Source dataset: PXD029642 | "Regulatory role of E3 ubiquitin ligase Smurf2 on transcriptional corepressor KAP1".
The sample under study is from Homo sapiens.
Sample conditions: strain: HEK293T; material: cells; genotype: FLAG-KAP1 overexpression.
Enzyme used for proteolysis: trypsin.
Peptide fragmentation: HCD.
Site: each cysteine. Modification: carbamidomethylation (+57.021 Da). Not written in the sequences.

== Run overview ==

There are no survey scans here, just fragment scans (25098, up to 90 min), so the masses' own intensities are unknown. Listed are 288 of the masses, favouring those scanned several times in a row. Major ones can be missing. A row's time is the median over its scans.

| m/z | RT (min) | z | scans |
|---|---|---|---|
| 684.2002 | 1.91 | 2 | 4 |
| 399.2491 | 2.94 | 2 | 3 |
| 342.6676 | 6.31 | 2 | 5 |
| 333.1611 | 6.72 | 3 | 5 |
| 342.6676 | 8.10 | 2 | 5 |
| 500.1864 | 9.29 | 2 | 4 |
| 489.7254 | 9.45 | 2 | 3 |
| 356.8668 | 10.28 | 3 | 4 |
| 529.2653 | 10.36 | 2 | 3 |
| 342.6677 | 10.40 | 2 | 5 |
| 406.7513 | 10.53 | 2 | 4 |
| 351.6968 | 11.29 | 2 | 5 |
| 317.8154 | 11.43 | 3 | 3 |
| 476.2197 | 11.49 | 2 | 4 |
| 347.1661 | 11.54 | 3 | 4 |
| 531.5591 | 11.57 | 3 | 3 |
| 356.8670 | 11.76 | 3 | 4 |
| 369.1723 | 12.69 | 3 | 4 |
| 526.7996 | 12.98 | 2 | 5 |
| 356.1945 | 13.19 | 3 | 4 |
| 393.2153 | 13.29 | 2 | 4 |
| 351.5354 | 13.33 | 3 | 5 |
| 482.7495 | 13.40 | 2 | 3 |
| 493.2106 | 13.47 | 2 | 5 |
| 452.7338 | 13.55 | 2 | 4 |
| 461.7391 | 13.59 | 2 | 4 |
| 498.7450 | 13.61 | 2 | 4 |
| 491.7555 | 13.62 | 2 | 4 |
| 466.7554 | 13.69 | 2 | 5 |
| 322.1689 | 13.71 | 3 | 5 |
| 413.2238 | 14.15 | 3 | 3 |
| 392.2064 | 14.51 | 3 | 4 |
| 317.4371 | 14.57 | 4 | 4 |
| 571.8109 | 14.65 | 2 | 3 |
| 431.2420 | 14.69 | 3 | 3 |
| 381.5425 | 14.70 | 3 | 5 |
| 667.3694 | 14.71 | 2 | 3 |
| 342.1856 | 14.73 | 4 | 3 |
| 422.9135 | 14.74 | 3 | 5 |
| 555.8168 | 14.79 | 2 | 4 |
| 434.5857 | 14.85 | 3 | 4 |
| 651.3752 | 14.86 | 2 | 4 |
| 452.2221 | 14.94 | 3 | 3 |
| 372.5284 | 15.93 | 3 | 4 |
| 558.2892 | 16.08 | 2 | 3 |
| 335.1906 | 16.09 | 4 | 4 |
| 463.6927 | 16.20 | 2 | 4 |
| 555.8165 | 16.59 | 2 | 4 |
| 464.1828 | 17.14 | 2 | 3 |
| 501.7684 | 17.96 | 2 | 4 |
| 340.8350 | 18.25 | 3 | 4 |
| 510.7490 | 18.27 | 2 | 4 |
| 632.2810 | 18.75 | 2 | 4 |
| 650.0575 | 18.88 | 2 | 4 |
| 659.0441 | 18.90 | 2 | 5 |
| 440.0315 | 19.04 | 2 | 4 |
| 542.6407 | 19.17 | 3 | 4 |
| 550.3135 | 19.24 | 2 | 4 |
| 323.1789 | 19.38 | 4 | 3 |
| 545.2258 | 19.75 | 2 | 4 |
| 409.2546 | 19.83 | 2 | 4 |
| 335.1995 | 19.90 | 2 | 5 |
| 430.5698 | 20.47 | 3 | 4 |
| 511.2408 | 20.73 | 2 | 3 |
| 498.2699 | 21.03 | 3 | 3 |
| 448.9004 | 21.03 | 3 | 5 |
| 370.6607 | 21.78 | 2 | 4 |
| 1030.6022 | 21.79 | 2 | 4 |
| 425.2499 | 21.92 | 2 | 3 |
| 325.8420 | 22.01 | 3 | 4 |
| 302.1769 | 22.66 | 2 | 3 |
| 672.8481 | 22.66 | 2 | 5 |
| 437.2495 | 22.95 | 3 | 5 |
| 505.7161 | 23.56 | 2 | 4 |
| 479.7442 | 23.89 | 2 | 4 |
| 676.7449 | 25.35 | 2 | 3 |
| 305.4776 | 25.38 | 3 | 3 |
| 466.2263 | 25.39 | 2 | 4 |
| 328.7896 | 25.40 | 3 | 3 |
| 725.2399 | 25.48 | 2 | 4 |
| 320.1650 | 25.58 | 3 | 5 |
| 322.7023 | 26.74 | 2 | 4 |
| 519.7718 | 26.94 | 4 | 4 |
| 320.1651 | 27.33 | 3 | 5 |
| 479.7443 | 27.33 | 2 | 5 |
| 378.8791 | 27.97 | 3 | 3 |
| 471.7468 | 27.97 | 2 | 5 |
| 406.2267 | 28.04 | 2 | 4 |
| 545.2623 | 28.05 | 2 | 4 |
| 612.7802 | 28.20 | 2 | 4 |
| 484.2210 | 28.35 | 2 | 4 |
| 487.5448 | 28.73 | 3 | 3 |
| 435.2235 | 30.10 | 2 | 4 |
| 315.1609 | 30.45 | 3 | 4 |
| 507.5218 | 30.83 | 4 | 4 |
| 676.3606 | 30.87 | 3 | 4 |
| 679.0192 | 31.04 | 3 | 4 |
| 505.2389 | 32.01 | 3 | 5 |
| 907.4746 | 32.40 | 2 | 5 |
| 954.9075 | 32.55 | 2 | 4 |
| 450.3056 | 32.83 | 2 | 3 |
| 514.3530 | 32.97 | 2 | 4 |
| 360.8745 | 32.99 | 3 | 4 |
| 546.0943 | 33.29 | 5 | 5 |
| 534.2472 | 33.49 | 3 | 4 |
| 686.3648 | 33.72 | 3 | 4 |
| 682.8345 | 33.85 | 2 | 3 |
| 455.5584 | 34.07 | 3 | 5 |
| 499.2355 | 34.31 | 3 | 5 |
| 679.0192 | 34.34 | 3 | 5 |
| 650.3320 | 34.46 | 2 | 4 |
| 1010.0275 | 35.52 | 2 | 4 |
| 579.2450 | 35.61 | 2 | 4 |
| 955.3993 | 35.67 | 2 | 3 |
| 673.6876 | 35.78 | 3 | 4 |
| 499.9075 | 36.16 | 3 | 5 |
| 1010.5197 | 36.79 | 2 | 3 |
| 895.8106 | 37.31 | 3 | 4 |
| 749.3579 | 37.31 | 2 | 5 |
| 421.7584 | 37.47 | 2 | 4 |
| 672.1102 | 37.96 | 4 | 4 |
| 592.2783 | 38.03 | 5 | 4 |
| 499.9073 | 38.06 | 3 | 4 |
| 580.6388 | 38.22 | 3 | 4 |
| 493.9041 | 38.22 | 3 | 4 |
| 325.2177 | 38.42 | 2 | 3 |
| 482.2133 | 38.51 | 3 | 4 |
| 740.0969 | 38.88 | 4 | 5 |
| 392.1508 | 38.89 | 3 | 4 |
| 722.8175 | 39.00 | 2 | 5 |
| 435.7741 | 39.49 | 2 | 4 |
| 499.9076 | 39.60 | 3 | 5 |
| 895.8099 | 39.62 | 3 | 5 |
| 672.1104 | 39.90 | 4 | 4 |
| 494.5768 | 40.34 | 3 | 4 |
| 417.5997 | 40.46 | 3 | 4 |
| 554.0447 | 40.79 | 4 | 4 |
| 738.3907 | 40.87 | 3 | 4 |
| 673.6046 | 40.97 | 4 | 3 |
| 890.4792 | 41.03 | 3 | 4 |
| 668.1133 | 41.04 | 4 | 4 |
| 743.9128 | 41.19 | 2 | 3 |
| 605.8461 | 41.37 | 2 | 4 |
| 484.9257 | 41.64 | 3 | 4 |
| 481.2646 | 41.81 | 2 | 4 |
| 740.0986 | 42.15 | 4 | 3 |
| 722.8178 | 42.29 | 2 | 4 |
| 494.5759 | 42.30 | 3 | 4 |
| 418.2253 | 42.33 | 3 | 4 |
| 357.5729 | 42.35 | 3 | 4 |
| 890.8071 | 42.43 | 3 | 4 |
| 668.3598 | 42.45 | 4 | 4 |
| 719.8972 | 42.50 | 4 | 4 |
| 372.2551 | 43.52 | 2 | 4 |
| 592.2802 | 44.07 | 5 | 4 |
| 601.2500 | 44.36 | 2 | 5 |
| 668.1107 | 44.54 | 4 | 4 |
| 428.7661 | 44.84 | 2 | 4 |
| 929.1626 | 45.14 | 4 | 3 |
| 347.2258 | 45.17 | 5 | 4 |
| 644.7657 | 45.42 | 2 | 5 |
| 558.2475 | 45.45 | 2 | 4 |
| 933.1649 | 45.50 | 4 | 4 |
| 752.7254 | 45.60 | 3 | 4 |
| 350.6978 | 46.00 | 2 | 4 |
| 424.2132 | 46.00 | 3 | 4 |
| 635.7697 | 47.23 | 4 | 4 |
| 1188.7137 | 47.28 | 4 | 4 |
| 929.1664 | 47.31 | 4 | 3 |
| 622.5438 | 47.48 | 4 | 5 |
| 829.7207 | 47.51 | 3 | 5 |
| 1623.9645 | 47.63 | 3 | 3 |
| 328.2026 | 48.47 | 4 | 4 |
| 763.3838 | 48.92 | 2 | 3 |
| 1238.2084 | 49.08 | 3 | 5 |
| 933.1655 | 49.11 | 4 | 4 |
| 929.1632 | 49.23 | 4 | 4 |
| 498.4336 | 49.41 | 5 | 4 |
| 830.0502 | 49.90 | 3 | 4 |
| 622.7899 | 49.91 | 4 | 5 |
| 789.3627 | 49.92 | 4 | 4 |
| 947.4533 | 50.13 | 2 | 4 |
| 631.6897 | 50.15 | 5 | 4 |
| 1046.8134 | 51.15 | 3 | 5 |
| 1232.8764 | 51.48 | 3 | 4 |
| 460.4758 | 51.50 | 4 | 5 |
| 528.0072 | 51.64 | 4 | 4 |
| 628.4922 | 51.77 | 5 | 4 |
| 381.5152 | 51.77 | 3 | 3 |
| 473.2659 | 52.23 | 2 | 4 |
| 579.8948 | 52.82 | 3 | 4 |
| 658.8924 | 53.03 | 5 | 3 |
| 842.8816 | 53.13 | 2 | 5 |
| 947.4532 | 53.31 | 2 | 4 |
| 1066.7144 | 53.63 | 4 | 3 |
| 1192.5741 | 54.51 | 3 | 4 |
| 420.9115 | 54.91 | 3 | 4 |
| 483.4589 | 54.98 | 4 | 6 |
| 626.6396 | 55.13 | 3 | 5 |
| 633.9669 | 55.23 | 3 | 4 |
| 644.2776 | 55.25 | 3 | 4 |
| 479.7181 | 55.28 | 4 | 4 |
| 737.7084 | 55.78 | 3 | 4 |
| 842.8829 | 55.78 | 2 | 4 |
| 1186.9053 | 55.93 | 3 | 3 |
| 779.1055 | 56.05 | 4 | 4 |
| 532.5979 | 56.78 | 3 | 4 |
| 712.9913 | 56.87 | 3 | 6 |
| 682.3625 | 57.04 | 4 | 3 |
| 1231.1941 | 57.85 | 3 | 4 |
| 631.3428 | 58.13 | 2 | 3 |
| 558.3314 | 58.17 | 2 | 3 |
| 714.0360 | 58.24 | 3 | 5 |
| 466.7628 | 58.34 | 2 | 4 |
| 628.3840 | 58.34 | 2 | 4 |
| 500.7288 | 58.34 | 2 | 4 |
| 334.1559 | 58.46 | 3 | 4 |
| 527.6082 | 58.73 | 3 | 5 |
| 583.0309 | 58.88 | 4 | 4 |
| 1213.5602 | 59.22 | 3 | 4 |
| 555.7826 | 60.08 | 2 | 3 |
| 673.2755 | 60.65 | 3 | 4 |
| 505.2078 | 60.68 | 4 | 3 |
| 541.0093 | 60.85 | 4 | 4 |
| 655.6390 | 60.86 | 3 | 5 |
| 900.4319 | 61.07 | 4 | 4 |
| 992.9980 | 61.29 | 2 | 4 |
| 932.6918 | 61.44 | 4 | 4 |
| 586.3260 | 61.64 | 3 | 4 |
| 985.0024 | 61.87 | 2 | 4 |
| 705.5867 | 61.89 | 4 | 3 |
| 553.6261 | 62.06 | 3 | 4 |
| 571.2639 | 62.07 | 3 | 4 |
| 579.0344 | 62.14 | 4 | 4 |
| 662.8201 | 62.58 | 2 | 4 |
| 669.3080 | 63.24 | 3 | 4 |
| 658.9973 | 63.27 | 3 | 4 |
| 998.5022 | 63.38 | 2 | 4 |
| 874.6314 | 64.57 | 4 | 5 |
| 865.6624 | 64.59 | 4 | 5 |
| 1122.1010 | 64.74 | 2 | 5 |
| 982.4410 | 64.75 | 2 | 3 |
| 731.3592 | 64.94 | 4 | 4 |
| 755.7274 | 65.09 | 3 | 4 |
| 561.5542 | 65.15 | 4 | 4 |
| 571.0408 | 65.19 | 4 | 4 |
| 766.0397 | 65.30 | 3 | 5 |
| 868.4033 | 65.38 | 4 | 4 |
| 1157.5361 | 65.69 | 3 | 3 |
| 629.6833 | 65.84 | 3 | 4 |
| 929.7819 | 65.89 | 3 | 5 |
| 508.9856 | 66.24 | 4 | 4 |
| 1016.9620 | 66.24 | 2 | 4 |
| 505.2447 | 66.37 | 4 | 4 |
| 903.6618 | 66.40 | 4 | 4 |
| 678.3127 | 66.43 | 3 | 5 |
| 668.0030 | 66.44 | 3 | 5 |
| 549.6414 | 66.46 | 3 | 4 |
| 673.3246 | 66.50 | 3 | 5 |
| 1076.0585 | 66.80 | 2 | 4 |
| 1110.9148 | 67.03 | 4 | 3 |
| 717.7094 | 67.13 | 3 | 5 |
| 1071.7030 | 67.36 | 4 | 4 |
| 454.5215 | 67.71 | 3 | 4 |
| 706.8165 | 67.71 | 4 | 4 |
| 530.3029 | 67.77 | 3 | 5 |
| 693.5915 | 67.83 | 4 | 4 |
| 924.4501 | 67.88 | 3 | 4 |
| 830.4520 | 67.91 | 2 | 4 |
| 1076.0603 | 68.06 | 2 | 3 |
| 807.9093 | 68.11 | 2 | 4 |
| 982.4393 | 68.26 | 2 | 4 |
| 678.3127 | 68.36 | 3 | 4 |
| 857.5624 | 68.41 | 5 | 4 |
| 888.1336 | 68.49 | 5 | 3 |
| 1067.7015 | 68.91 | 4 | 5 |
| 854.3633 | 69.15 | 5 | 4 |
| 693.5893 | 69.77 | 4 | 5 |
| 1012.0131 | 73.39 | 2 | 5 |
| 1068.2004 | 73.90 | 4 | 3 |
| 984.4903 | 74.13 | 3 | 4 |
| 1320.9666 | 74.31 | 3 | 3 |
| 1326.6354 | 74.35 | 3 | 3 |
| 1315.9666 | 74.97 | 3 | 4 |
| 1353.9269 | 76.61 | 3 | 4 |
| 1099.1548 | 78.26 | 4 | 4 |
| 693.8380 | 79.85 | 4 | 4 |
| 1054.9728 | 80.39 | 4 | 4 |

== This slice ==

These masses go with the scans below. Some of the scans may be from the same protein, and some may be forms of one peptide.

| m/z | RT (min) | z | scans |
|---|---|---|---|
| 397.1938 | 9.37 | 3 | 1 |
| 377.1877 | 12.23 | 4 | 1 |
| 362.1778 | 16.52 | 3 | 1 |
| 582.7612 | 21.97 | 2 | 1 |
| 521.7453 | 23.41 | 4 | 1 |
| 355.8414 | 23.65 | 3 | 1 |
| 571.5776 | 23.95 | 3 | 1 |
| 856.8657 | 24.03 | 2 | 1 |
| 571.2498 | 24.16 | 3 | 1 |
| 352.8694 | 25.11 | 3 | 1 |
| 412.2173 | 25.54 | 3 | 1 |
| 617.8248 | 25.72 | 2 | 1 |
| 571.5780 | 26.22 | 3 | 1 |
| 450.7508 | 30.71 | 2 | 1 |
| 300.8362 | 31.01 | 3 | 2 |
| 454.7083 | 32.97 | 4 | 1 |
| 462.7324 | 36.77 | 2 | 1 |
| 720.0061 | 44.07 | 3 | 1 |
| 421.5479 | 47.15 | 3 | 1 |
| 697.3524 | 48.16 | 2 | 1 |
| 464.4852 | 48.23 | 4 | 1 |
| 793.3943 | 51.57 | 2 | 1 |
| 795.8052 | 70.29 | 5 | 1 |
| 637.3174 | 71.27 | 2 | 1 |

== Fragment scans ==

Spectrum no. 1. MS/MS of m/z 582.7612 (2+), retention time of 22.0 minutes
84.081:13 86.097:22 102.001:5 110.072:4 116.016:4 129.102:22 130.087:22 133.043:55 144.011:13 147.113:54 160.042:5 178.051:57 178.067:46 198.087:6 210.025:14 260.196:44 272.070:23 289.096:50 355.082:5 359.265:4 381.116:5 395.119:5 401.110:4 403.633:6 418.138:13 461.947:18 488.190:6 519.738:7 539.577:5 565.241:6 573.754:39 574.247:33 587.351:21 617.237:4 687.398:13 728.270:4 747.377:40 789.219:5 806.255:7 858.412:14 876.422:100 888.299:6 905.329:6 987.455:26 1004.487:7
Fragment assignments:
147.11: y1+ +K
260.20: y2+ +I
359.27: y3+ +V
587.35: y5+ +NN
747.38: y6+ +C
876.42: y7+ +E
1004.49: y8+ +Q
289.10: b2+ +CQ
418.14: b3+ +E
806.26: b6+ +CNN
905.33: b7+ +V
129.10: y1-H2O+
130.09: y1-NH3+
858.41: y7-H2O+
987.46: y8-NH3+
272.07: b2-NH3+
401.11: b3-NH3+
888.30: b7-NH3+
133.04: a1+
573.75: parent-H2O++
574.25: parent-NH3++
488.19: internal-CNNV
84.08: K-NH3 immonium
86.10: L/I immonium
Possible identities:
- CQECNNVIK - 99%
Source protein: Zinc finger protein 195 (ZNF195, O14628)

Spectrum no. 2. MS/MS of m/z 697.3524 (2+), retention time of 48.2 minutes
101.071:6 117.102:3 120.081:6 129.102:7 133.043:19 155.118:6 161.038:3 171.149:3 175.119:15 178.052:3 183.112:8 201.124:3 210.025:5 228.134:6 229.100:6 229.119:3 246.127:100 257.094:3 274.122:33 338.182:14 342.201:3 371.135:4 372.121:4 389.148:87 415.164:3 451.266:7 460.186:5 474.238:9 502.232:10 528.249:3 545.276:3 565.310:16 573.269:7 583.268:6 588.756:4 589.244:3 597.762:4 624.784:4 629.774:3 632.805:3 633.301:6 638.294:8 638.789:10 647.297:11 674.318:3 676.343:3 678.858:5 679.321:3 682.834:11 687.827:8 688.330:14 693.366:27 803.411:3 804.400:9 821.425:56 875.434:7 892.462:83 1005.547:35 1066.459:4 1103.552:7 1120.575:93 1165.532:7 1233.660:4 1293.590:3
Fragment assignments:
175.12: y1+ +R
338.18: y2+ +Y
451.27: y3+ +L
565.31: y4+ +N
693.37: y5+ +Q
821.43: y6+ +Q
892.46: y7+ +A
1005.55: y8+ +L
1120.58: y9+ +D
1233.66: y10+ +L
274.12: b2+ +CL
389.15: b3+ +D
502.23: b4+ +L
573.27: b5+ +A
676.34: y5-NH3+
804.40: y6-NH3+
875.43: y7-NH3+
1103.55: y9-NH3+
371.14: b3-H2O+
133.04: a1+
246.13: a2+
474.24: a4+
545.28: a5+
201.12: internal-LD-CO
228.13: internal-NL
229.12: internal-LD
342.20: internal-LDL
101.07: Q immonium
Possible identities:
- CLDLAQQNLYR - 80%
- CLDIAQQNLYR - 5%
Source protein: Zinc finger protein 195 (ZNF195, O14628) (or a close relative)

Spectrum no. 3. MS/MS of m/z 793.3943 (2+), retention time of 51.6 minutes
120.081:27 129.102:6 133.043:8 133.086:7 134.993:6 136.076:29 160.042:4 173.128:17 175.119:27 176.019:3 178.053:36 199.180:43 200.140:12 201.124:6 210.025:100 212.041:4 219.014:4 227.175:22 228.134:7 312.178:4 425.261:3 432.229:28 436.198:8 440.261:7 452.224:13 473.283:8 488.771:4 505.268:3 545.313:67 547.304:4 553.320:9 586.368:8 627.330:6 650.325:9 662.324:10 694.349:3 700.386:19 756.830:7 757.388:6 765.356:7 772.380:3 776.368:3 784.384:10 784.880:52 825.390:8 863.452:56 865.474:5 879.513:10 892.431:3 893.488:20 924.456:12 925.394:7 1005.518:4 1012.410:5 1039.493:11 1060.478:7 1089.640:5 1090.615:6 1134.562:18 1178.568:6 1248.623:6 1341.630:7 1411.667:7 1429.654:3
Fragment assignments:
175.12: y1+ +R
452.22: y3+ +NY
694.35: y5+ +LE
825.39: y6+ +M
924.46: y7+ +V
1039.49: y8+ +D
228.13: b2+ +NL
547.30: b4+ +YR
662.32: b5+ +D
892.43: b7+ +VM
1005.52: b8+ +L
1134.56: b9+ +E
1411.67: b11+ +NY
1178.57: y9-NH3+
1341.63: y10-NH3+
200.14: a2+
784.38: parent-H2O++
784.88: parent-NH3++
136.08: Y immonium
Possible identities:
- NLYRDVMLENYR - 99%
Source protein: Zinc finger protein 195 (ZNF195, O14628) (or a close relative)

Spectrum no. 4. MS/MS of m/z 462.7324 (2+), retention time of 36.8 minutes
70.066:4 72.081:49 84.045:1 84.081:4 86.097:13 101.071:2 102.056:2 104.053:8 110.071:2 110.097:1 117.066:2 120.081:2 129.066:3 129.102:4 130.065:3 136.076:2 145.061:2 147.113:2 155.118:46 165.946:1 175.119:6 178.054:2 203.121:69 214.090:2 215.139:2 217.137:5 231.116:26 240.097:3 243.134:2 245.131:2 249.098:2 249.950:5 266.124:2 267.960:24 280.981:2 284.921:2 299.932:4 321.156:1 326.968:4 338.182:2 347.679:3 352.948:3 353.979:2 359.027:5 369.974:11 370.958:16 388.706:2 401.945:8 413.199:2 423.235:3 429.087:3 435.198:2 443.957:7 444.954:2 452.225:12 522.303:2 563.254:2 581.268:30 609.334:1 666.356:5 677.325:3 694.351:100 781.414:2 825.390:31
Relative to scan 3, this peptide measures about 661.32 Da lighter. Recurring here: scan 3's y1+, y3+, y5+ and y6+.
Fragment assignments:
175.12: y1+ +R
338.18: y2+ +Y
452.23: y3+ +N
581.27: y4+ +E
694.35: y5+ +L
347.68: y5++
825.39: y6+ +M
413.20: y6++
231.12: b2+ +VM
321.16: y2-NH3+
435.20: y3-NH3+
563.25: y4-H2O+
677.33: y5-NH3+
203.12: a2+
215.14: internal-LE-CO
217.14: internal-ML-CO
243.13: internal-LE
245.13: internal-ML
72.08: V immonium
84.05: E-H2O immonium
86.10: L/I immonium
102.06: E immonium
104.05: M immonium
136.08: Y immonium
Possible identities:
- VMLENYR - 99%
Source protein: Zinc finger protein 195 (ZNF195, O14628) (or a close relative)

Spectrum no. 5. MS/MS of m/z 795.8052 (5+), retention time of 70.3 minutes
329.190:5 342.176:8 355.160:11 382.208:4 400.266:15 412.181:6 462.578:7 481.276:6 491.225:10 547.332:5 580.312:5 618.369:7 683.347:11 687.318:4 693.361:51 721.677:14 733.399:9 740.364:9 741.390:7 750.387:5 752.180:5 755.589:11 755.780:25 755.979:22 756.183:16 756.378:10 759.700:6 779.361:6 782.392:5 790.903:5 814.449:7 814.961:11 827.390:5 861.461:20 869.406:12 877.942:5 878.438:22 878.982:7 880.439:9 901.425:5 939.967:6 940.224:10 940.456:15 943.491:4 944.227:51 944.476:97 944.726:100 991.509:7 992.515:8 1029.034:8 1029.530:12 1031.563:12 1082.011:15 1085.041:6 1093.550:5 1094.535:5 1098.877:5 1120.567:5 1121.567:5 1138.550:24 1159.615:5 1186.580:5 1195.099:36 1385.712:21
Fragment assignments:
400.27: y3+ +PKR
547.33: y4+ +F
618.37: y5+ +A
733.40: y6+ +D
861.46: y7+ +Q
1031.56: y9+ +GI
1159.62: y10+ +Q
580.31: y10++
1385.71: y12+ +PE
693.36: y12++
462.58: y12+++
1120.57: y19++
741.39: y13-NH3++
750.39: b8-NH3+
Possible identities:
- AQPGLNVSVDKFTAMSSHFTQDLLPEQGIQDAFPKR picked at isotope +2 - 65%
- AQ(deam)PGLNVSVDKFTAMSSHFTQDLLPEQGIQDAFPKR picked at isotope +1 - 15%
- AQPGLN(deam)VSVDKFTAMSSHFTQDLLPEQGIQDAFPKR picked at isotope +1 - 10%
Source protein: a variant or close relative of Zinc finger protein 195 (ZNF195, O14628)

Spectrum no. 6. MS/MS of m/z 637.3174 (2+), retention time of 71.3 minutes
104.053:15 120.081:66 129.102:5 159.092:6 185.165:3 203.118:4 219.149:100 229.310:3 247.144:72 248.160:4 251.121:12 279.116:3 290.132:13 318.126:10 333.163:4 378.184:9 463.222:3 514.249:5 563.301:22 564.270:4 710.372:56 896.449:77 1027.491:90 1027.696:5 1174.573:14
Fragment assignments:
248.16: y2+ +TK
563.30: y5+ +SDI
710.37: y6+ +F
896.45: y7+ +W
1027.49: y8+ +M
514.25: y8++
247.14: b2+ +VF
378.18: b3+ +M
129.10: y1-H2O+
219.15: a2+
251.12: internal-FM-CO
279.12: internal-FM
290.13: internal-MW-CO
318.13: internal-MW
104.05: M immonium
120.08: F immonium
159.09: W immonium
Possible identities:
- VFMWFSDITK - 99%
Source protein: Zinc finger protein 195 (ZNF195, O14628)

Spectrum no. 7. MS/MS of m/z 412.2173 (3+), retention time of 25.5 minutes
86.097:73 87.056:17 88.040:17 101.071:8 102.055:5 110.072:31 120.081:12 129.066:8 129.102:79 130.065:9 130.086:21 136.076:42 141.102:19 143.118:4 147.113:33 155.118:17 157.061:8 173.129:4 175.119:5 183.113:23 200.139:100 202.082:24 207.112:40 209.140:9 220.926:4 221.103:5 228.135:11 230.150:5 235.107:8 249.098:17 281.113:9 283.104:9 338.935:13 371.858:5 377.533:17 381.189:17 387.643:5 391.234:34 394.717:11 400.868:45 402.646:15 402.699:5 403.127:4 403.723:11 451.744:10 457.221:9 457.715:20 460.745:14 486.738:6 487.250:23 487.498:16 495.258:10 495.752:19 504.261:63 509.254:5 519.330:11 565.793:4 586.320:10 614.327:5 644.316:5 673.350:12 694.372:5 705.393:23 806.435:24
Fragment assignments:
147.11: y1+ +K
391.23: y3+ +PF
519.33: y4+ +K
705.39: y6+ +GE
806.44: y7+ +T
403.72: y7++
460.75: y8++ +N
504.26: y9++ +S
228.14: b2+ +NI
129.10: y1-H2O+
130.09: y1-NH3+
394.72: y7-H2O++
451.74: y8-H2O++
495.26: y9-H2O++
495.75: y9-NH3++
87.06: a1+
200.14: a2+
202.08: internal-SN
86.10: L/I immonium
102.06: E immonium
120.08: F immonium
Possible identities:
- NISNTGEKPFK - 99%
Source protein: Zinc finger protein 195 (ZNF195, O14628)

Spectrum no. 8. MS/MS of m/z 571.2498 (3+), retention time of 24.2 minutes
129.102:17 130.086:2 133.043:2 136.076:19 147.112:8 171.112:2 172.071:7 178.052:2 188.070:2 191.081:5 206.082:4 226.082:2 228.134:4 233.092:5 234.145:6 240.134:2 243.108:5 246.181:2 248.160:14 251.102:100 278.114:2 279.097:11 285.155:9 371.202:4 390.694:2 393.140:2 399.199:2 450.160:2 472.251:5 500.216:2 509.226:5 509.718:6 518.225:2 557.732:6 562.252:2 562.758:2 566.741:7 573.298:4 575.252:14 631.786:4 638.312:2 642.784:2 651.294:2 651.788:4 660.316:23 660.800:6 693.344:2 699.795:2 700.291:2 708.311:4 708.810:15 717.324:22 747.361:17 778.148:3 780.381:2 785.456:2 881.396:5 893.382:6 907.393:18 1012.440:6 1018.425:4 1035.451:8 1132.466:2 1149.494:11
Fragment assignments:
147.11: y1+ +K
234.15: y2+ +S
371.20: y3+ +H
472.25: y4+ +T
573.30: y5+ +T
747.36: y7+ +SS
907.39: y8+ +C
1035.45: y9+ +Q
518.23: y9++
1149.49: y10+ +N
575.25: y10++
631.79: y11++ +L
717.32: y13++ +NG
279.10: b2+ +DY
393.14: b3+ +N
450.16: b4+ +G
129.10: y1-H2O+
130.09: y1-NH3+
1018.43: y9-NH3+
509.23: y9-H2O++
509.72: y9-NH3++
1132.47: y10-NH3+
566.74: y10-NH3++
651.29: y12-H2O++
651.79: y12-NH3++
708.81: y13-NH3++
251.10: a2+
171.11: internal-GL
172.07: internal-NG
228.13: internal-LN
243.11: internal-NQ
278.11: internal-YN
285.16: internal-NGL
399.20: internal-NGLN
133.04: C(cam) immonium
136.08: Y immonium
Possible identities:
- DYNGLNQCSSTTHSK - 99%
Source protein: Zinc finger protein 195 (ZNF195, O14628)

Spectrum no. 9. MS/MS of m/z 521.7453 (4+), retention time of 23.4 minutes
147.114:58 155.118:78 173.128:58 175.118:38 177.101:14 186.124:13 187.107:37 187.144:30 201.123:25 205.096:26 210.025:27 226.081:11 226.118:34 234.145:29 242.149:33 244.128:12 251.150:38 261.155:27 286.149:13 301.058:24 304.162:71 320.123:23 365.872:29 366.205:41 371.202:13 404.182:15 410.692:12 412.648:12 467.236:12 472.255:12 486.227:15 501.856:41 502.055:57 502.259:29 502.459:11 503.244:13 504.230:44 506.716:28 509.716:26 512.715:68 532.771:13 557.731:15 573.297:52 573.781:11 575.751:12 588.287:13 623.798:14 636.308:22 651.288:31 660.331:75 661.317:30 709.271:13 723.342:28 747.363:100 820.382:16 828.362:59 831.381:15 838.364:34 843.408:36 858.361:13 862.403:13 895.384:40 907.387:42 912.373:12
Fragment assignments:
147.11: y1+ +K
234.15: y2+ +S
371.20: y3+ +H
472.26: y4+ +T
573.30: y5+ +T
660.33: y6+ +S
747.36: y7+ +S
907.39: y8+ +C
242.15: b2+ +LQ
820.38: b7+
410.69: b7++
467.24: b8++ +L
588.29: b10++ +NQ
177.10: y3-H2O++
509.72: y9-NH3++
651.29: y12-H2O++
Possible identities:
- LQKDYN(deam)GLNQCSSTTHSK picked at isotope +2 - 90%
Source protein: Zinc finger protein 195 (ZNF195, O14628)

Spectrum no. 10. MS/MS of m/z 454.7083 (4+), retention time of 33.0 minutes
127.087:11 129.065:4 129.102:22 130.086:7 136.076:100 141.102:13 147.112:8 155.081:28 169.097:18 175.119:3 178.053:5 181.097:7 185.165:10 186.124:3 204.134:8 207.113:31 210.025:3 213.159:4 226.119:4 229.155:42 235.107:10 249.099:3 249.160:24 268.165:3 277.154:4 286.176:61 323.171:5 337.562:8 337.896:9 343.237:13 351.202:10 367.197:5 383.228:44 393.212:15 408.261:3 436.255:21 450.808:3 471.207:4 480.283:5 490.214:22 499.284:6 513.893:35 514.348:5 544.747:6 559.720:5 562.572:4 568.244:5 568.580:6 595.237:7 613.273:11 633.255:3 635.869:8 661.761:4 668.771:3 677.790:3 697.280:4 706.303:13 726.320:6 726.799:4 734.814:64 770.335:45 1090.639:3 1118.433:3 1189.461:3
Fragment assignments:
147.11: y1+ +K
204.13: y2+ +G
351.20: y3+ +F
544.75: y8++
613.27: y9++ +H
677.79: y10++ +E
706.30: y11++ +G
471.21: y11+++
734.81: y12++ +G
490.21: y12+++
770.34: y13++ +A
513.89: y13+++
568.24: y14+++ +Y
277.15: b2+ +IY
129.10: y1-H2O+
130.09: y1-NH3+
186.12: y2-H2O+
249.16: a2+
129.07: internal-AG
207.11: internal-YA-CO
235.11: internal-YA
136.08: Y immonium
568.58: y14+++ 13C
Possible identities:
- IYAGGEHYRCEEFGK - 99%
Source protein: Zinc finger protein 195 (ZNF195, O14628)

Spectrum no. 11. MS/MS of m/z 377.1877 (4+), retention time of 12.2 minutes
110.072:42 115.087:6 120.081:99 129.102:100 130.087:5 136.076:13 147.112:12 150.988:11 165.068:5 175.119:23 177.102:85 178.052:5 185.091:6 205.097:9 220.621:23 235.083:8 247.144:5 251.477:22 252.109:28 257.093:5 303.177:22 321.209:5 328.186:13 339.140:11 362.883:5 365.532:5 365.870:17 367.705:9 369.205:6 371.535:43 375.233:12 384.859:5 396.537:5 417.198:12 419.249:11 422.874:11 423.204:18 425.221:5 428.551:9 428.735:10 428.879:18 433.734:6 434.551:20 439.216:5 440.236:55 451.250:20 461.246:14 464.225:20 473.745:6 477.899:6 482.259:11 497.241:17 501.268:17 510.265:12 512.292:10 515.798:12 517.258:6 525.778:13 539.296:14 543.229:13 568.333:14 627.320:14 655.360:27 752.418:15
Fragment assignments:
175.12: y1+ +R
303.18: y2+ +Q
440.24: y3+ +H
220.62: y3++
568.33: y4+ +K
655.36: y5+ +S
328.19: y5++
752.42: y6+ +P
251.48: y6+++
433.73: y7++ +N
482.26: y8++ +P
525.78: y9++ +S
396.54: y10+++ +H
434.55: y11+++ +N
205.10: b2+ +GF
543.23: b5+ +NHS
423.20: y3-NH3+
367.71: y6-H2O++
425.22: y7-NH3++
473.75: y8-NH3++
517.26: y9-NH3++
177.10: a2+
185.09: internal-SP
252.11: internal-NH
339.14: internal-NHS
110.07: H immonium
120.08: F immonium
Possible identities:
- GFNHSPNPSKHQR - 99%
Source protein: Zinc finger protein 195 (ZNF195, O14628)

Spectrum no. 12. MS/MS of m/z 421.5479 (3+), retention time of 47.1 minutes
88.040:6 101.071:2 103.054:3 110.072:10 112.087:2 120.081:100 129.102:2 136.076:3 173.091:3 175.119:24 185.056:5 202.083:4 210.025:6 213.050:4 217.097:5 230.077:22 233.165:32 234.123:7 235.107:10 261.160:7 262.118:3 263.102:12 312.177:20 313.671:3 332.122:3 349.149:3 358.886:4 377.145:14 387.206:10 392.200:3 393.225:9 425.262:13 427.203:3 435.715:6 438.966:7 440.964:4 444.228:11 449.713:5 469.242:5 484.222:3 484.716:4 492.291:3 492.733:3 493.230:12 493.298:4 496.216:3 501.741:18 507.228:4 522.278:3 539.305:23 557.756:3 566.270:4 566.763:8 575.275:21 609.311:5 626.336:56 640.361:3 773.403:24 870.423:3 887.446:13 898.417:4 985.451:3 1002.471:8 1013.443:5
Fragment assignments:
175.12: y1+ +R
312.18: y2+ +H
425.26: y3+ +L
539.31: y4+ +N
626.34: y5+ +S
313.67: y5++
773.40: y6+ +F
387.21: y6++
887.45: y7+ +N
444.23: y7++
1002.47: y8+ +D
501.74: y8++
575.28: y9++ +F
261.16: b2+ +IF
522.28: y4-NH3+
609.31: y5-NH3+
870.42: y7-NH3+
435.72: y7-NH3++
985.45: y8-NH3+
492.73: y8-H2O++
493.23: y8-NH3++
566.27: y9-H2O++
566.76: y9-NH3++
233.17: a2+
202.08: internal-SN
217.10: internal-FS-H2O
230.08: internal-DN
234.12: internal-NF-CO
235.11: internal-FS
262.12: internal-NF
263.10: internal-FD
349.15: internal-NFS
377.15: internal-FDN
88.04: D immonium
110.07: H immonium
112.09: R-NH3 immonium
120.08: F immonium
Possible identities:
- IFDNFSNLHR - 99%
Source protein: Zinc finger protein 195 (ZNF195, O14628)

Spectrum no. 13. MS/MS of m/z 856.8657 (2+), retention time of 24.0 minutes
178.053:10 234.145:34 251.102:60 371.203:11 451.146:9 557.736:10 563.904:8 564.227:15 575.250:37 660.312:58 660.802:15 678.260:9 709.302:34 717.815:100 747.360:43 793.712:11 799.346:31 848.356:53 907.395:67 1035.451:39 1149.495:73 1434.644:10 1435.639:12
Compared with scan 8, this peptide measures about 0.99 Da heavier. Shared peaks include scan 8's y2+, y3+, y7+, y8+, y9+, y10+ and y10++. Shifted by that mass, divided by the ion's charge: scan 8's b4+ to 451.15, y13++ to 717.82.
Fragment assignments:
234.15: y2+ +SK
371.20: y3+ +H
747.36: y7+
907.40: y8+ +C
1035.45: y9+ +Q
1149.50: y10+ +N
575.25: y10++
717.82: y13++ +N(deam)GL
799.35: y14++ +Y
451.15: b4+
564.23: b5+ +L
709.30: y13-NH3++
251.10: a2+
848.36: parent-NH3++
Possible identities:
- DYN(deam)GLNQCSSTTHSK - 95%
Source protein: Zinc finger protein 195 (ZNF195, O14628)

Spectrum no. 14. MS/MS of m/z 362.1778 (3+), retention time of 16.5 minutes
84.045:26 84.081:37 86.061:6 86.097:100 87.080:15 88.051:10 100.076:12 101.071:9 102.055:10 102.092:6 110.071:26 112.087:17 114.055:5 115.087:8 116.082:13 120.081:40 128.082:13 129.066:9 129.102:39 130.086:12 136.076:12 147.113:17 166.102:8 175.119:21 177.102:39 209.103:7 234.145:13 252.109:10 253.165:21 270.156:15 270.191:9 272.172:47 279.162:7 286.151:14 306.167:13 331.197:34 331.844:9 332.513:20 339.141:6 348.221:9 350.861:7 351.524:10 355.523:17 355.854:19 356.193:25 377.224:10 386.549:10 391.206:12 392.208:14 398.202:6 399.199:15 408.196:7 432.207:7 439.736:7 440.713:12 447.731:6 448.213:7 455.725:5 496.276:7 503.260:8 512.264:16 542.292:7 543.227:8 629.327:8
Fragment assignments:
147.11: y1+ +K
234.15: y2+ +S
331.20: y3+ +P
166.10: y3++
542.29: y5+ +PN
629.33: y6+ +S
440.71: y8++ +NH
543.23: b5+
129.10: y1-H2O+
130.09: y1-NH3+
432.21: y8-NH3++
177.10: a2+
339.14: internal-NHS
84.08: K-NH3 immonium
110.07: H immonium
120.08: F immonium
Possible identities:
- GFNHSPNPSK - 99%
Source protein: Zinc finger protein 195 (ZNF195, O14628)

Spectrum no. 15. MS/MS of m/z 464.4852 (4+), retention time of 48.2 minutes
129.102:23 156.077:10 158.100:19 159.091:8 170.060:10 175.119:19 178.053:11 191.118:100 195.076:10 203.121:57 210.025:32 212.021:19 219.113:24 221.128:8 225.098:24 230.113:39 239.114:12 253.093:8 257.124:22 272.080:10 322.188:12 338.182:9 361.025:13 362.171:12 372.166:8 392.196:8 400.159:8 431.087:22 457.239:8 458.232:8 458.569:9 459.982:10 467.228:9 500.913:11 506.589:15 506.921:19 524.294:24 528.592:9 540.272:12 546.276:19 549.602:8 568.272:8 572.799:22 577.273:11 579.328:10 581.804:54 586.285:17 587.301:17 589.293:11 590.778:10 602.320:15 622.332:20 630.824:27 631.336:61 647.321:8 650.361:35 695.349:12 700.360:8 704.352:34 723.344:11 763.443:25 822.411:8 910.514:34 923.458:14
Fragment assignments:
257.12: y2+ +HT
457.24: y4+ +SI
586.29: y5+ +E
723.34: y6+ +H
362.17: y6++
822.41: y7+ +V
923.46: y8+ +T
587.30: y10++ +HL
630.82: y11++ +S
704.35: y12++ +F
546.28: y14+++ +TQ
219.11: b2+ +AF
239.11: y2-H2O+
568.27: y5-H2O+
695.35: y12-H2O++
577.27: b5-H2O+
191.12: a2+
459.98: parent-H2O++++
338.18: internal-SHL
372.17: internal-FSH
467.23: internal-TVHE
Possible identities:
- AFTQFSHLTVHESIHT - 99%
Source protein: Zinc finger protein 195 (ZNF195, O14628)

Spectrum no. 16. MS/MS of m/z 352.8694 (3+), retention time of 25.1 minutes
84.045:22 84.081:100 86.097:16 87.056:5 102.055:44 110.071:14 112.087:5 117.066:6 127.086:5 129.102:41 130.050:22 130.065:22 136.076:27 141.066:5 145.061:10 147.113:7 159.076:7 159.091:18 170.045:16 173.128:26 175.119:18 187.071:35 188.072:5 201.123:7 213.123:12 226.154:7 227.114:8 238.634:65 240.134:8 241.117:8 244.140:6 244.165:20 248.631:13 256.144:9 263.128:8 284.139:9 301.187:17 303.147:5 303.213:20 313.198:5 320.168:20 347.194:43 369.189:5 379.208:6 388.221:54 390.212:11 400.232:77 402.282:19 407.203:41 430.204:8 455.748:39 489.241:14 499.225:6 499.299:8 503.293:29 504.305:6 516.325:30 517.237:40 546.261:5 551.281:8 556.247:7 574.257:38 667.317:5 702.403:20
Fragment assignments:
175.12: y1+ +R
303.21: y2+ +K
402.28: y3+ +V
516.33: y4+ +N
702.40: y5+ +W
400.23: y6++ +P
499.30: y4-NH3+
455.75: y7-H2O++
240.13: b2-H2O+
241.12: b2-NH3+
347.19: parent-NH3+++
84.05: E-H2O immonium
84.08: K-NH3 immonium
87.06: N immonium
102.06: E immonium
112.09: R-NH3 immonium
159.09: W immonium
Possible identities:
- KEPWNVKR - 99%
Source protein: Zinc finger protein 195 (ZNF195, O14628) (or a close relative)
Likely also present: YRSPYSGPK (3+, m/z 352.18): y1+ 147.11, y2+ 244.17, y3+ 301.19, y4+ 388.22, b3+ 407.20, y5+ 551.28, b5+ 667.32

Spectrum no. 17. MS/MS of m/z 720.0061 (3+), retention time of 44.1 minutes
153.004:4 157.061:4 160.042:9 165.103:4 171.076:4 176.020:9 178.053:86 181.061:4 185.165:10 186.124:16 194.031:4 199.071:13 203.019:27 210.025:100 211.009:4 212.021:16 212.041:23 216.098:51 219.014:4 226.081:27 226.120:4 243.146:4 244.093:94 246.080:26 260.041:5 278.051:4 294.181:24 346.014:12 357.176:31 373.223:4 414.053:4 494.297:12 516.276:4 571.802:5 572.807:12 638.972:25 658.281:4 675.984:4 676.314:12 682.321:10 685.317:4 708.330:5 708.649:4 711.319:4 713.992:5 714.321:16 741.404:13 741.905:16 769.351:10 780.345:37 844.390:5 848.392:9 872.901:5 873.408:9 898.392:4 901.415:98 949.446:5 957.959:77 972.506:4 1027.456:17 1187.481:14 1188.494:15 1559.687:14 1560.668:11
Fragment assignments:
294.18: y2+ +FK
494.30: y4+ +SI
769.35: y6+ +CD
898.39: y7+ +E
1187.48: y9+ +CE
658.28: y10++ +K
1559.69: y12+ +PF
780.35: y12++
844.39: y13++ +K
872.90: y14++ +G
901.42: y15++ +G
957.96: y16++ +I
638.97: y16+++
244.09: b2+ +NE
357.18: b3+ +I
949.45: y16-NH3++
226.08: b2-H2O+
216.10: a2+
713.99: parent-H2O+++
714.32: parent-NH3+++
186.12: internal-GK
243.15: internal-GGK
373.22: internal-KPF
873.41: y14++ 13C
1188.49: y9+ 13C
Possible identities:
- NEIGGKPFKCEECDSIFK - 99%
Source protein: Zinc finger protein 195 (ZNF195, O14628)

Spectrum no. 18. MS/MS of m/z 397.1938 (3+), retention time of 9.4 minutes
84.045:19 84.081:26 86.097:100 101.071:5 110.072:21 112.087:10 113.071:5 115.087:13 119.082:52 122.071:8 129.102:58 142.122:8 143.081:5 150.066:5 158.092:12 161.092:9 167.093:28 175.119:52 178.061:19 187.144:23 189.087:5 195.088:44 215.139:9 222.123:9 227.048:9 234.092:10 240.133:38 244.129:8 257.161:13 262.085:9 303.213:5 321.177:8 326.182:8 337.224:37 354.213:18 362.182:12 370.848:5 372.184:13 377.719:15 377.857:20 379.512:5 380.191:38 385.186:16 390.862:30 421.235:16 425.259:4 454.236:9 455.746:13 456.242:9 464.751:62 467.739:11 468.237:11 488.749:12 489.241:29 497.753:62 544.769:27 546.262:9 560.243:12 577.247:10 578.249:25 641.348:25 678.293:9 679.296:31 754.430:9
Fragment assignments:
175.12: y1+ +R
303.21: y2+ +K
641.35: y5+ +SNH
321.18: y5++
754.43: y6+ +L
377.72: y6++
421.24: y7++ +S
464.75: y8++ +S
544.77: y9++ +C
262.09: b2+ +TC
158.09: y1-NH3+
455.75: y8-H2O++
456.24: y8-NH3++
234.09: a2+
84.08: K-NH3 immonium
86.10: L/I immonium
110.07: H immonium
112.09: R-NH3 immonium
Possible identities:
- TCSSLSNHKR - 90%
Source protein: Zinc finger protein 195 (ZNF195, O14628)

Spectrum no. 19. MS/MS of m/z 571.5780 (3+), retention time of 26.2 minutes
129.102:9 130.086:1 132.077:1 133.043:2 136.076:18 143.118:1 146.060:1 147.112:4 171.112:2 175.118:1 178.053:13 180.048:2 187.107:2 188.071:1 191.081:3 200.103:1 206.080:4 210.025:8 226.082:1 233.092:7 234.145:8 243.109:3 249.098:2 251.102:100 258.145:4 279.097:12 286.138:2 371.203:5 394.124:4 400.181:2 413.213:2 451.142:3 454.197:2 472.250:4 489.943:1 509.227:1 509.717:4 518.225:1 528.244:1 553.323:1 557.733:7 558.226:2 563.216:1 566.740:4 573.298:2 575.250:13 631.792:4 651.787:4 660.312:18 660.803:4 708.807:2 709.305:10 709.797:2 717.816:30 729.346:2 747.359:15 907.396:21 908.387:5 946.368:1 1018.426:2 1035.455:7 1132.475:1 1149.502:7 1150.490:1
Same neutral mass as scan 13, at another charge, but 2 min later. Recurring here: scan 13's y2+, y3+, y7+, y8+, y9+, y10+, y10++ and y13++.
Fragment assignments:
147.11: y1+ +K
234.15: y2+ +S
371.20: y3+ +H
472.25: y4+ +T
573.30: y5+ +T
747.36: y7+ +SS
907.40: y8+ +C
454.20: y8++
1035.46: y9+ +Q
518.23: y9++
1149.50: y10+ +N
575.25: y10++
631.79: y11++ +L
717.82: y13++ +N(deam)G
279.10: b2+ +DY
394.12: b3+ +N(deam)
451.14: b4+ +G
129.10: y1-H2O+
130.09: y1-NH3+
729.35: y7-H2O+
1018.43: y9-NH3+
509.23: y9-H2O++
509.72: y9-NH3++
1132.48: y10-NH3+
566.74: y10-NH3++
651.79: y12-NH3++
708.81: y13-H2O++
709.31: y13-NH3++
251.10: a2+
143.12: internal-GL-CO
171.11: internal-GL
243.11: internal-NQ
286.14: internal-N(deam)GL
400.18: internal-N(deam)GLN
413.21: internal-GLNQ
133.04: C(cam) immonium
136.08: Y immonium
Possible identities:
- DYN(deam)GLNQCSSTTHSK - 99%
Source protein: Zinc finger protein 195 (ZNF195, O14628)

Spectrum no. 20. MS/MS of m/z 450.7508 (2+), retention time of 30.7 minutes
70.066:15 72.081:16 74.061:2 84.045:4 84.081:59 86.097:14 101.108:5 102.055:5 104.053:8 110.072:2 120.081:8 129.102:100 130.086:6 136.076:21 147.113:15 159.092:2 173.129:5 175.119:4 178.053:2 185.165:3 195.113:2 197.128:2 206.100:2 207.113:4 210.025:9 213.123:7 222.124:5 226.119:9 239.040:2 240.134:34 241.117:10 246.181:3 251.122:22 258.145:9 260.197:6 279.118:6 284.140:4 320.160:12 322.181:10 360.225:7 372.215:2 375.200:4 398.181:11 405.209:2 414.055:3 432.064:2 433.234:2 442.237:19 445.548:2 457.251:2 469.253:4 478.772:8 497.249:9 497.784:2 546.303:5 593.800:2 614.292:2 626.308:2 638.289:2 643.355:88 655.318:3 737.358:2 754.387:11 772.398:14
Compared with scan 16, this peptide measures about 156.10 Da lighter. Shifted by that mass, divided by the ion's charge: that scan's y2+ to 147.11 (y1+ here), y3+ to 246.18 (y2+ here), y4+ to 360.23 (y3+ here), y5+ to 546.30 (y4+ here), y6++ to 322.18 (y5++ here).
Fragment assignments:
147.11: y1+ +K
246.18: y2+ +V
360.23: y3+ +N
546.30: y4+ +W
643.36: y5+ +P
322.18: y5++
772.40: y6+ +E
258.15: b2+ +KE
655.32: b5+ +PWN
754.39: b6+ +V
129.10: y1-H2O+
130.09: y1-NH3+
240.13: b2-H2O+
241.12: b2-NH3+
638.29: b5-NH3+
737.36: b6-NH3+
101.11: a1+
442.24: parent-NH3++
284.14: internal-PW
398.18: internal-PWN
497.25: internal-PWNV
70.07: P immonium
72.08: V immonium
84.05: E-H2O immonium
84.08: K-NH3 immonium
102.06: E immonium
159.09: W immonium
Possible identities:
- KEPWNVK - 99%
Source protein: Zinc finger protein 195 (ZNF195, O14628) (or a close relative)

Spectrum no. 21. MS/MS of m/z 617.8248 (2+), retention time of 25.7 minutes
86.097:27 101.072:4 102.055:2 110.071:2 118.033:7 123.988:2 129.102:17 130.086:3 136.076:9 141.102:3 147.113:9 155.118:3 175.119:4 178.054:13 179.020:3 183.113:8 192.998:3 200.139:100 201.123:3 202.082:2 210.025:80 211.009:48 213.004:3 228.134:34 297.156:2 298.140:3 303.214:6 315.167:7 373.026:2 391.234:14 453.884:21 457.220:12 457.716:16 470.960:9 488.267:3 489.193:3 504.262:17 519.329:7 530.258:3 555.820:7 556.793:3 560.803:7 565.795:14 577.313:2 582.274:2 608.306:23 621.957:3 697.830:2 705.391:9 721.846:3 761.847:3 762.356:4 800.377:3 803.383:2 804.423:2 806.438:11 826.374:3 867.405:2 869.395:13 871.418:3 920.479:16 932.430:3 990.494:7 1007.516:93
Same neutral mass as scan 7, in a different charge state and at about the same time. The peaks in common include scan 7's b2+, y1+, y3+, y4+, y6+, y7+ and y9++.
Fragment assignments:
147.11: y1+ +K
391.23: y3+ +PF
519.33: y4+ +K
705.39: y6+ +GE
806.44: y7+ +T
920.48: y8+ +N
1007.52: y9+ +S
504.26: y9++
560.80: y10++ +I
228.13: b2+ +NI
315.17: b3+ +S
530.26: b5+ +NT
129.10: y1-H2O+
130.09: y1-NH3+
990.49: y9-NH3+
297.16: b3-H2O+
298.14: b3-NH3+
200.14: a2+
183.11: internal-IS-H2O
201.12: internal-IS
202.08: internal-SN
86.10: L/I immonium
102.06: E immonium
Possible identities:
- NISNTGEKPFK - 99%
Source protein: Zinc finger protein 195 (ZNF195, O14628)

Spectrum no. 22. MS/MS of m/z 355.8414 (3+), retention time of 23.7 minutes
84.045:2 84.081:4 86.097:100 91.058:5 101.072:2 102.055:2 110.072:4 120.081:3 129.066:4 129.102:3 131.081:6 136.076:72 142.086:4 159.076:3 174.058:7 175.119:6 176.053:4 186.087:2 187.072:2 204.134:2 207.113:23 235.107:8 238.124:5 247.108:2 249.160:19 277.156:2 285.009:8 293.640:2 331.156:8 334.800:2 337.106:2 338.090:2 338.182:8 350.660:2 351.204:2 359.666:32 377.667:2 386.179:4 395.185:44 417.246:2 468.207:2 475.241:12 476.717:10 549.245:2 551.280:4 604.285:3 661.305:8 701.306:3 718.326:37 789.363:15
Against scan 10, the neutral mass is about 750.30 Da lighter. The peaks in common include scan 10's b2+. Moved by the same mass, divided by the ion's charge: that scan's y9++ to 238.12 (y3++ here), y11++ to 331.16 (y5++ here), y12++ to 359.67 (y6++ here), y13++ to 395.19 (y7++ here).
Fragment assignments:
175.12: y1+ +R
338.18: y2+ +Y
475.24: y3+ +H
238.12: y3++
604.29: y4+ +E
661.31: y5+ +G
331.16: y5++
718.33: y6+ +G
359.67: y6++
789.36: y7+ +A
395.19: y7++
476.72: y8++ +Y
277.16: b2+ +IY
293.64: y4-H2O++
701.31: y6-NH3+
350.66: y6-H2O++
386.18: y7-H2O++
468.21: y8-NH3++
249.16: a2+
101.07: internal-AG-CO
129.07: internal-AG
159.08: internal-GE-CO
186.09: internal-AGG
187.07: internal-GE
207.11: internal-YA-CO
235.11: internal-YA
84.05: E-H2O immonium
86.10: L/I immonium
102.06: E immonium
110.07: H immonium
136.08: Y immonium
Possible identities:
- IYAGGEHYR - 99%
Source protein: Zinc finger protein 195 (ZNF195, O14628)

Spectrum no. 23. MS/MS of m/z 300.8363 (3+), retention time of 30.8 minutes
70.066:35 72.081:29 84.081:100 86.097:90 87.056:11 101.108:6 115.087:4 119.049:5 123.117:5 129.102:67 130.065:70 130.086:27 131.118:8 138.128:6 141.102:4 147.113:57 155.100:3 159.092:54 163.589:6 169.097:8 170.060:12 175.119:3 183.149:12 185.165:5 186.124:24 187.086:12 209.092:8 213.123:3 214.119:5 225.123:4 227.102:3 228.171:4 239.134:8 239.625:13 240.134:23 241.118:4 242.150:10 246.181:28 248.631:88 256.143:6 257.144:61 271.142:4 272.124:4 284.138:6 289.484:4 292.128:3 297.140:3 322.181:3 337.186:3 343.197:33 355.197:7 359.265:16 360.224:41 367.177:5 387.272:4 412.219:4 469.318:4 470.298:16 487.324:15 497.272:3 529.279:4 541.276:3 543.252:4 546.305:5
The same neutral mass as scan 20, at another charge and at about the same time. The peaks in common include scan 20's y1+, y2+, y3+, y4+ and y5++.
Fragment assignments:
147.11: y1+ +K
246.18: y2+ +V
360.22: y3+ +N
546.31: y4+ +W
322.18: y5++ +P
355.20: b3+ +KEP
541.28: b4+ +W
271.14: b4++
129.10: y1-H2O+
130.09: y1-NH3+
228.17: y2-H2O+
343.20: y3-NH3+
529.28: y4-NH3+
240.13: b2-H2O+
241.12: b2-NH3+
337.19: b3-H2O+
169.10: b3-H2O++
101.11: a1+
70.07: P immonium
72.08: V immonium
84.08: K-NH3 immonium
87.06: N immonium
159.09: W immonium
Possible identities:
- KEPWNVK - 99%
Source protein: Zinc finger protein 195 (ZNF195, O14628) (or a close relative)

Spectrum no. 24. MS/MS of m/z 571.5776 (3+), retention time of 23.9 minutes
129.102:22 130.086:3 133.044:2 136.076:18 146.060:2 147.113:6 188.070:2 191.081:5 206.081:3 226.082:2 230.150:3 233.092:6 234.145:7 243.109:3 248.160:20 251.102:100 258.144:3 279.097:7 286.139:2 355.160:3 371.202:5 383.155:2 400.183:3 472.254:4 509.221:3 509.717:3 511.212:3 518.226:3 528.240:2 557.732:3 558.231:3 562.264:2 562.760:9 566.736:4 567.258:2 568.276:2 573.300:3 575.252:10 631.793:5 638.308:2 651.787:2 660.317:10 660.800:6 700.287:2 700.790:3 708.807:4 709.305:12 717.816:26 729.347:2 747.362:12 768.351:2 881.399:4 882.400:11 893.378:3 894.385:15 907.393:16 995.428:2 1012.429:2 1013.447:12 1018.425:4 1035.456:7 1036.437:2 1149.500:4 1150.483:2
The same precursor as scan 19, but 2 min earlier. The peaks in common include that scan's y7+, y8+, y9+, y9++, y10+, y10++, y11++ and y13++.
Fragment assignments:
147.11: y1+ +K
234.15: y2+ +S
371.20: y3+ +H
472.25: y4+ +T
573.30: y5+ +T
747.36: y7+ +SS
907.39: y8+ +C
1035.46: y9+ +Q
518.23: y9++
1149.50: y10+ +N
575.25: y10++
631.79: y11++ +L
717.82: y13++ +N(deam)G
279.10: b2+ +DY
129.10: y1-H2O+
130.09: y1-NH3+
729.35: y7-H2O+
1018.43: y9-NH3+
509.22: y9-H2O++
509.72: y9-NH3++
566.74: y10-NH3++
651.79: y12-NH3++
708.81: y13-H2O++
709.31: y13-NH3++
251.10: a2+
243.11: internal-NQ
286.14: internal-N(deam)GL
400.18: internal-N(deam)GLN
133.04: C(cam) immonium
136.08: Y immonium
Possible identities:
- DYN(deam)GLNQCSSTTHSK - 85%
- anything else - 15%
Source protein: Zinc finger protein 195 (ZNF195, O14628)

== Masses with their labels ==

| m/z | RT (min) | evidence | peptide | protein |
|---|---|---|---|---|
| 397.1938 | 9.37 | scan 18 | TCSSLSNHKR | ZNF195 |
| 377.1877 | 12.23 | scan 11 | GFNHSPNPSKHQR | ZNF195 |
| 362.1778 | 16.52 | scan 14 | GFNHSPNPSK | ZNF195 |
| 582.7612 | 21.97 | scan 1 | CQECNNVIK | ZNF195 |
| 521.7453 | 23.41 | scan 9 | LQKDYN(deam)GLNQCSSTTHSK picked at isotope +2 | ZNF195 |
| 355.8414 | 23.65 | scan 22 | IYAGGEHYR | ZNF195 |
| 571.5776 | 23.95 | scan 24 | DYN(deam)GLNQCSSTTHSK | ZNF195 |
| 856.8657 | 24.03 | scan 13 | DYN(deam)GLNQCSSTTHSK | ZNF195 |
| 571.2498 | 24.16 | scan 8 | DYNGLNQCSSTTHSK | ZNF195 |
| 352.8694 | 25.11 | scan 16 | KEPWNVKR | ZNF195 (or a close relative) |
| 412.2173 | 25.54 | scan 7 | NISNTGEKPFK | ZNF195 |
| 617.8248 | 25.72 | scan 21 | NISNTGEKPFK | ZNF195 |
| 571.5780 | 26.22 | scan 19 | DYN(deam)GLNQCSSTTHSK | ZNF195 |
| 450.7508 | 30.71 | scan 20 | KEPWNVK | ZNF195 (or a close relative) |
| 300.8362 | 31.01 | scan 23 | KEPWNVK | ZNF195 (or a close relative) |
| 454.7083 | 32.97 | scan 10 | IYAGGEHYRCEEFGK | ZNF195 |
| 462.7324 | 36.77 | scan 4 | VMLENYR | ZNF195 (or a close relative) |
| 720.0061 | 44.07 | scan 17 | NEIGGKPFKCEECDSIFK | ZNF195 |
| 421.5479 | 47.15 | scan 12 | IFDNFSNLHR | ZNF195 |
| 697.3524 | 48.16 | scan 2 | CLDLAQQNLYR (I or L uncertain) | ZNF195 (or a close relative) |
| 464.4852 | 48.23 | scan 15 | AFTQFSHLTVHESIHT | ZNF195 |
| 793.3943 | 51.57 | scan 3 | NLYRDVMLENYR | ZNF195 (or a close relative) |
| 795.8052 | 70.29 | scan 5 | AQPGLNVSVDKFTAMSSHFTQDLLPEQGIQDAFPKR picked at isotope +2 (uncertain) | a variant or close relative of ZNF195 |
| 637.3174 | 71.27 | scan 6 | VFMWFSDITK | ZNF195 |

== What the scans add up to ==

- Scans 1, 2, 3, 4, 5, 6, 7, 8, 9, 10, 11, 12, 13, 14, 15, 16, 17, 18, 19, 20, 21, 22, 23 and 24: 19 peptides of Zinc finger protein 195 (ZNF195, O14628) or of its close relatives.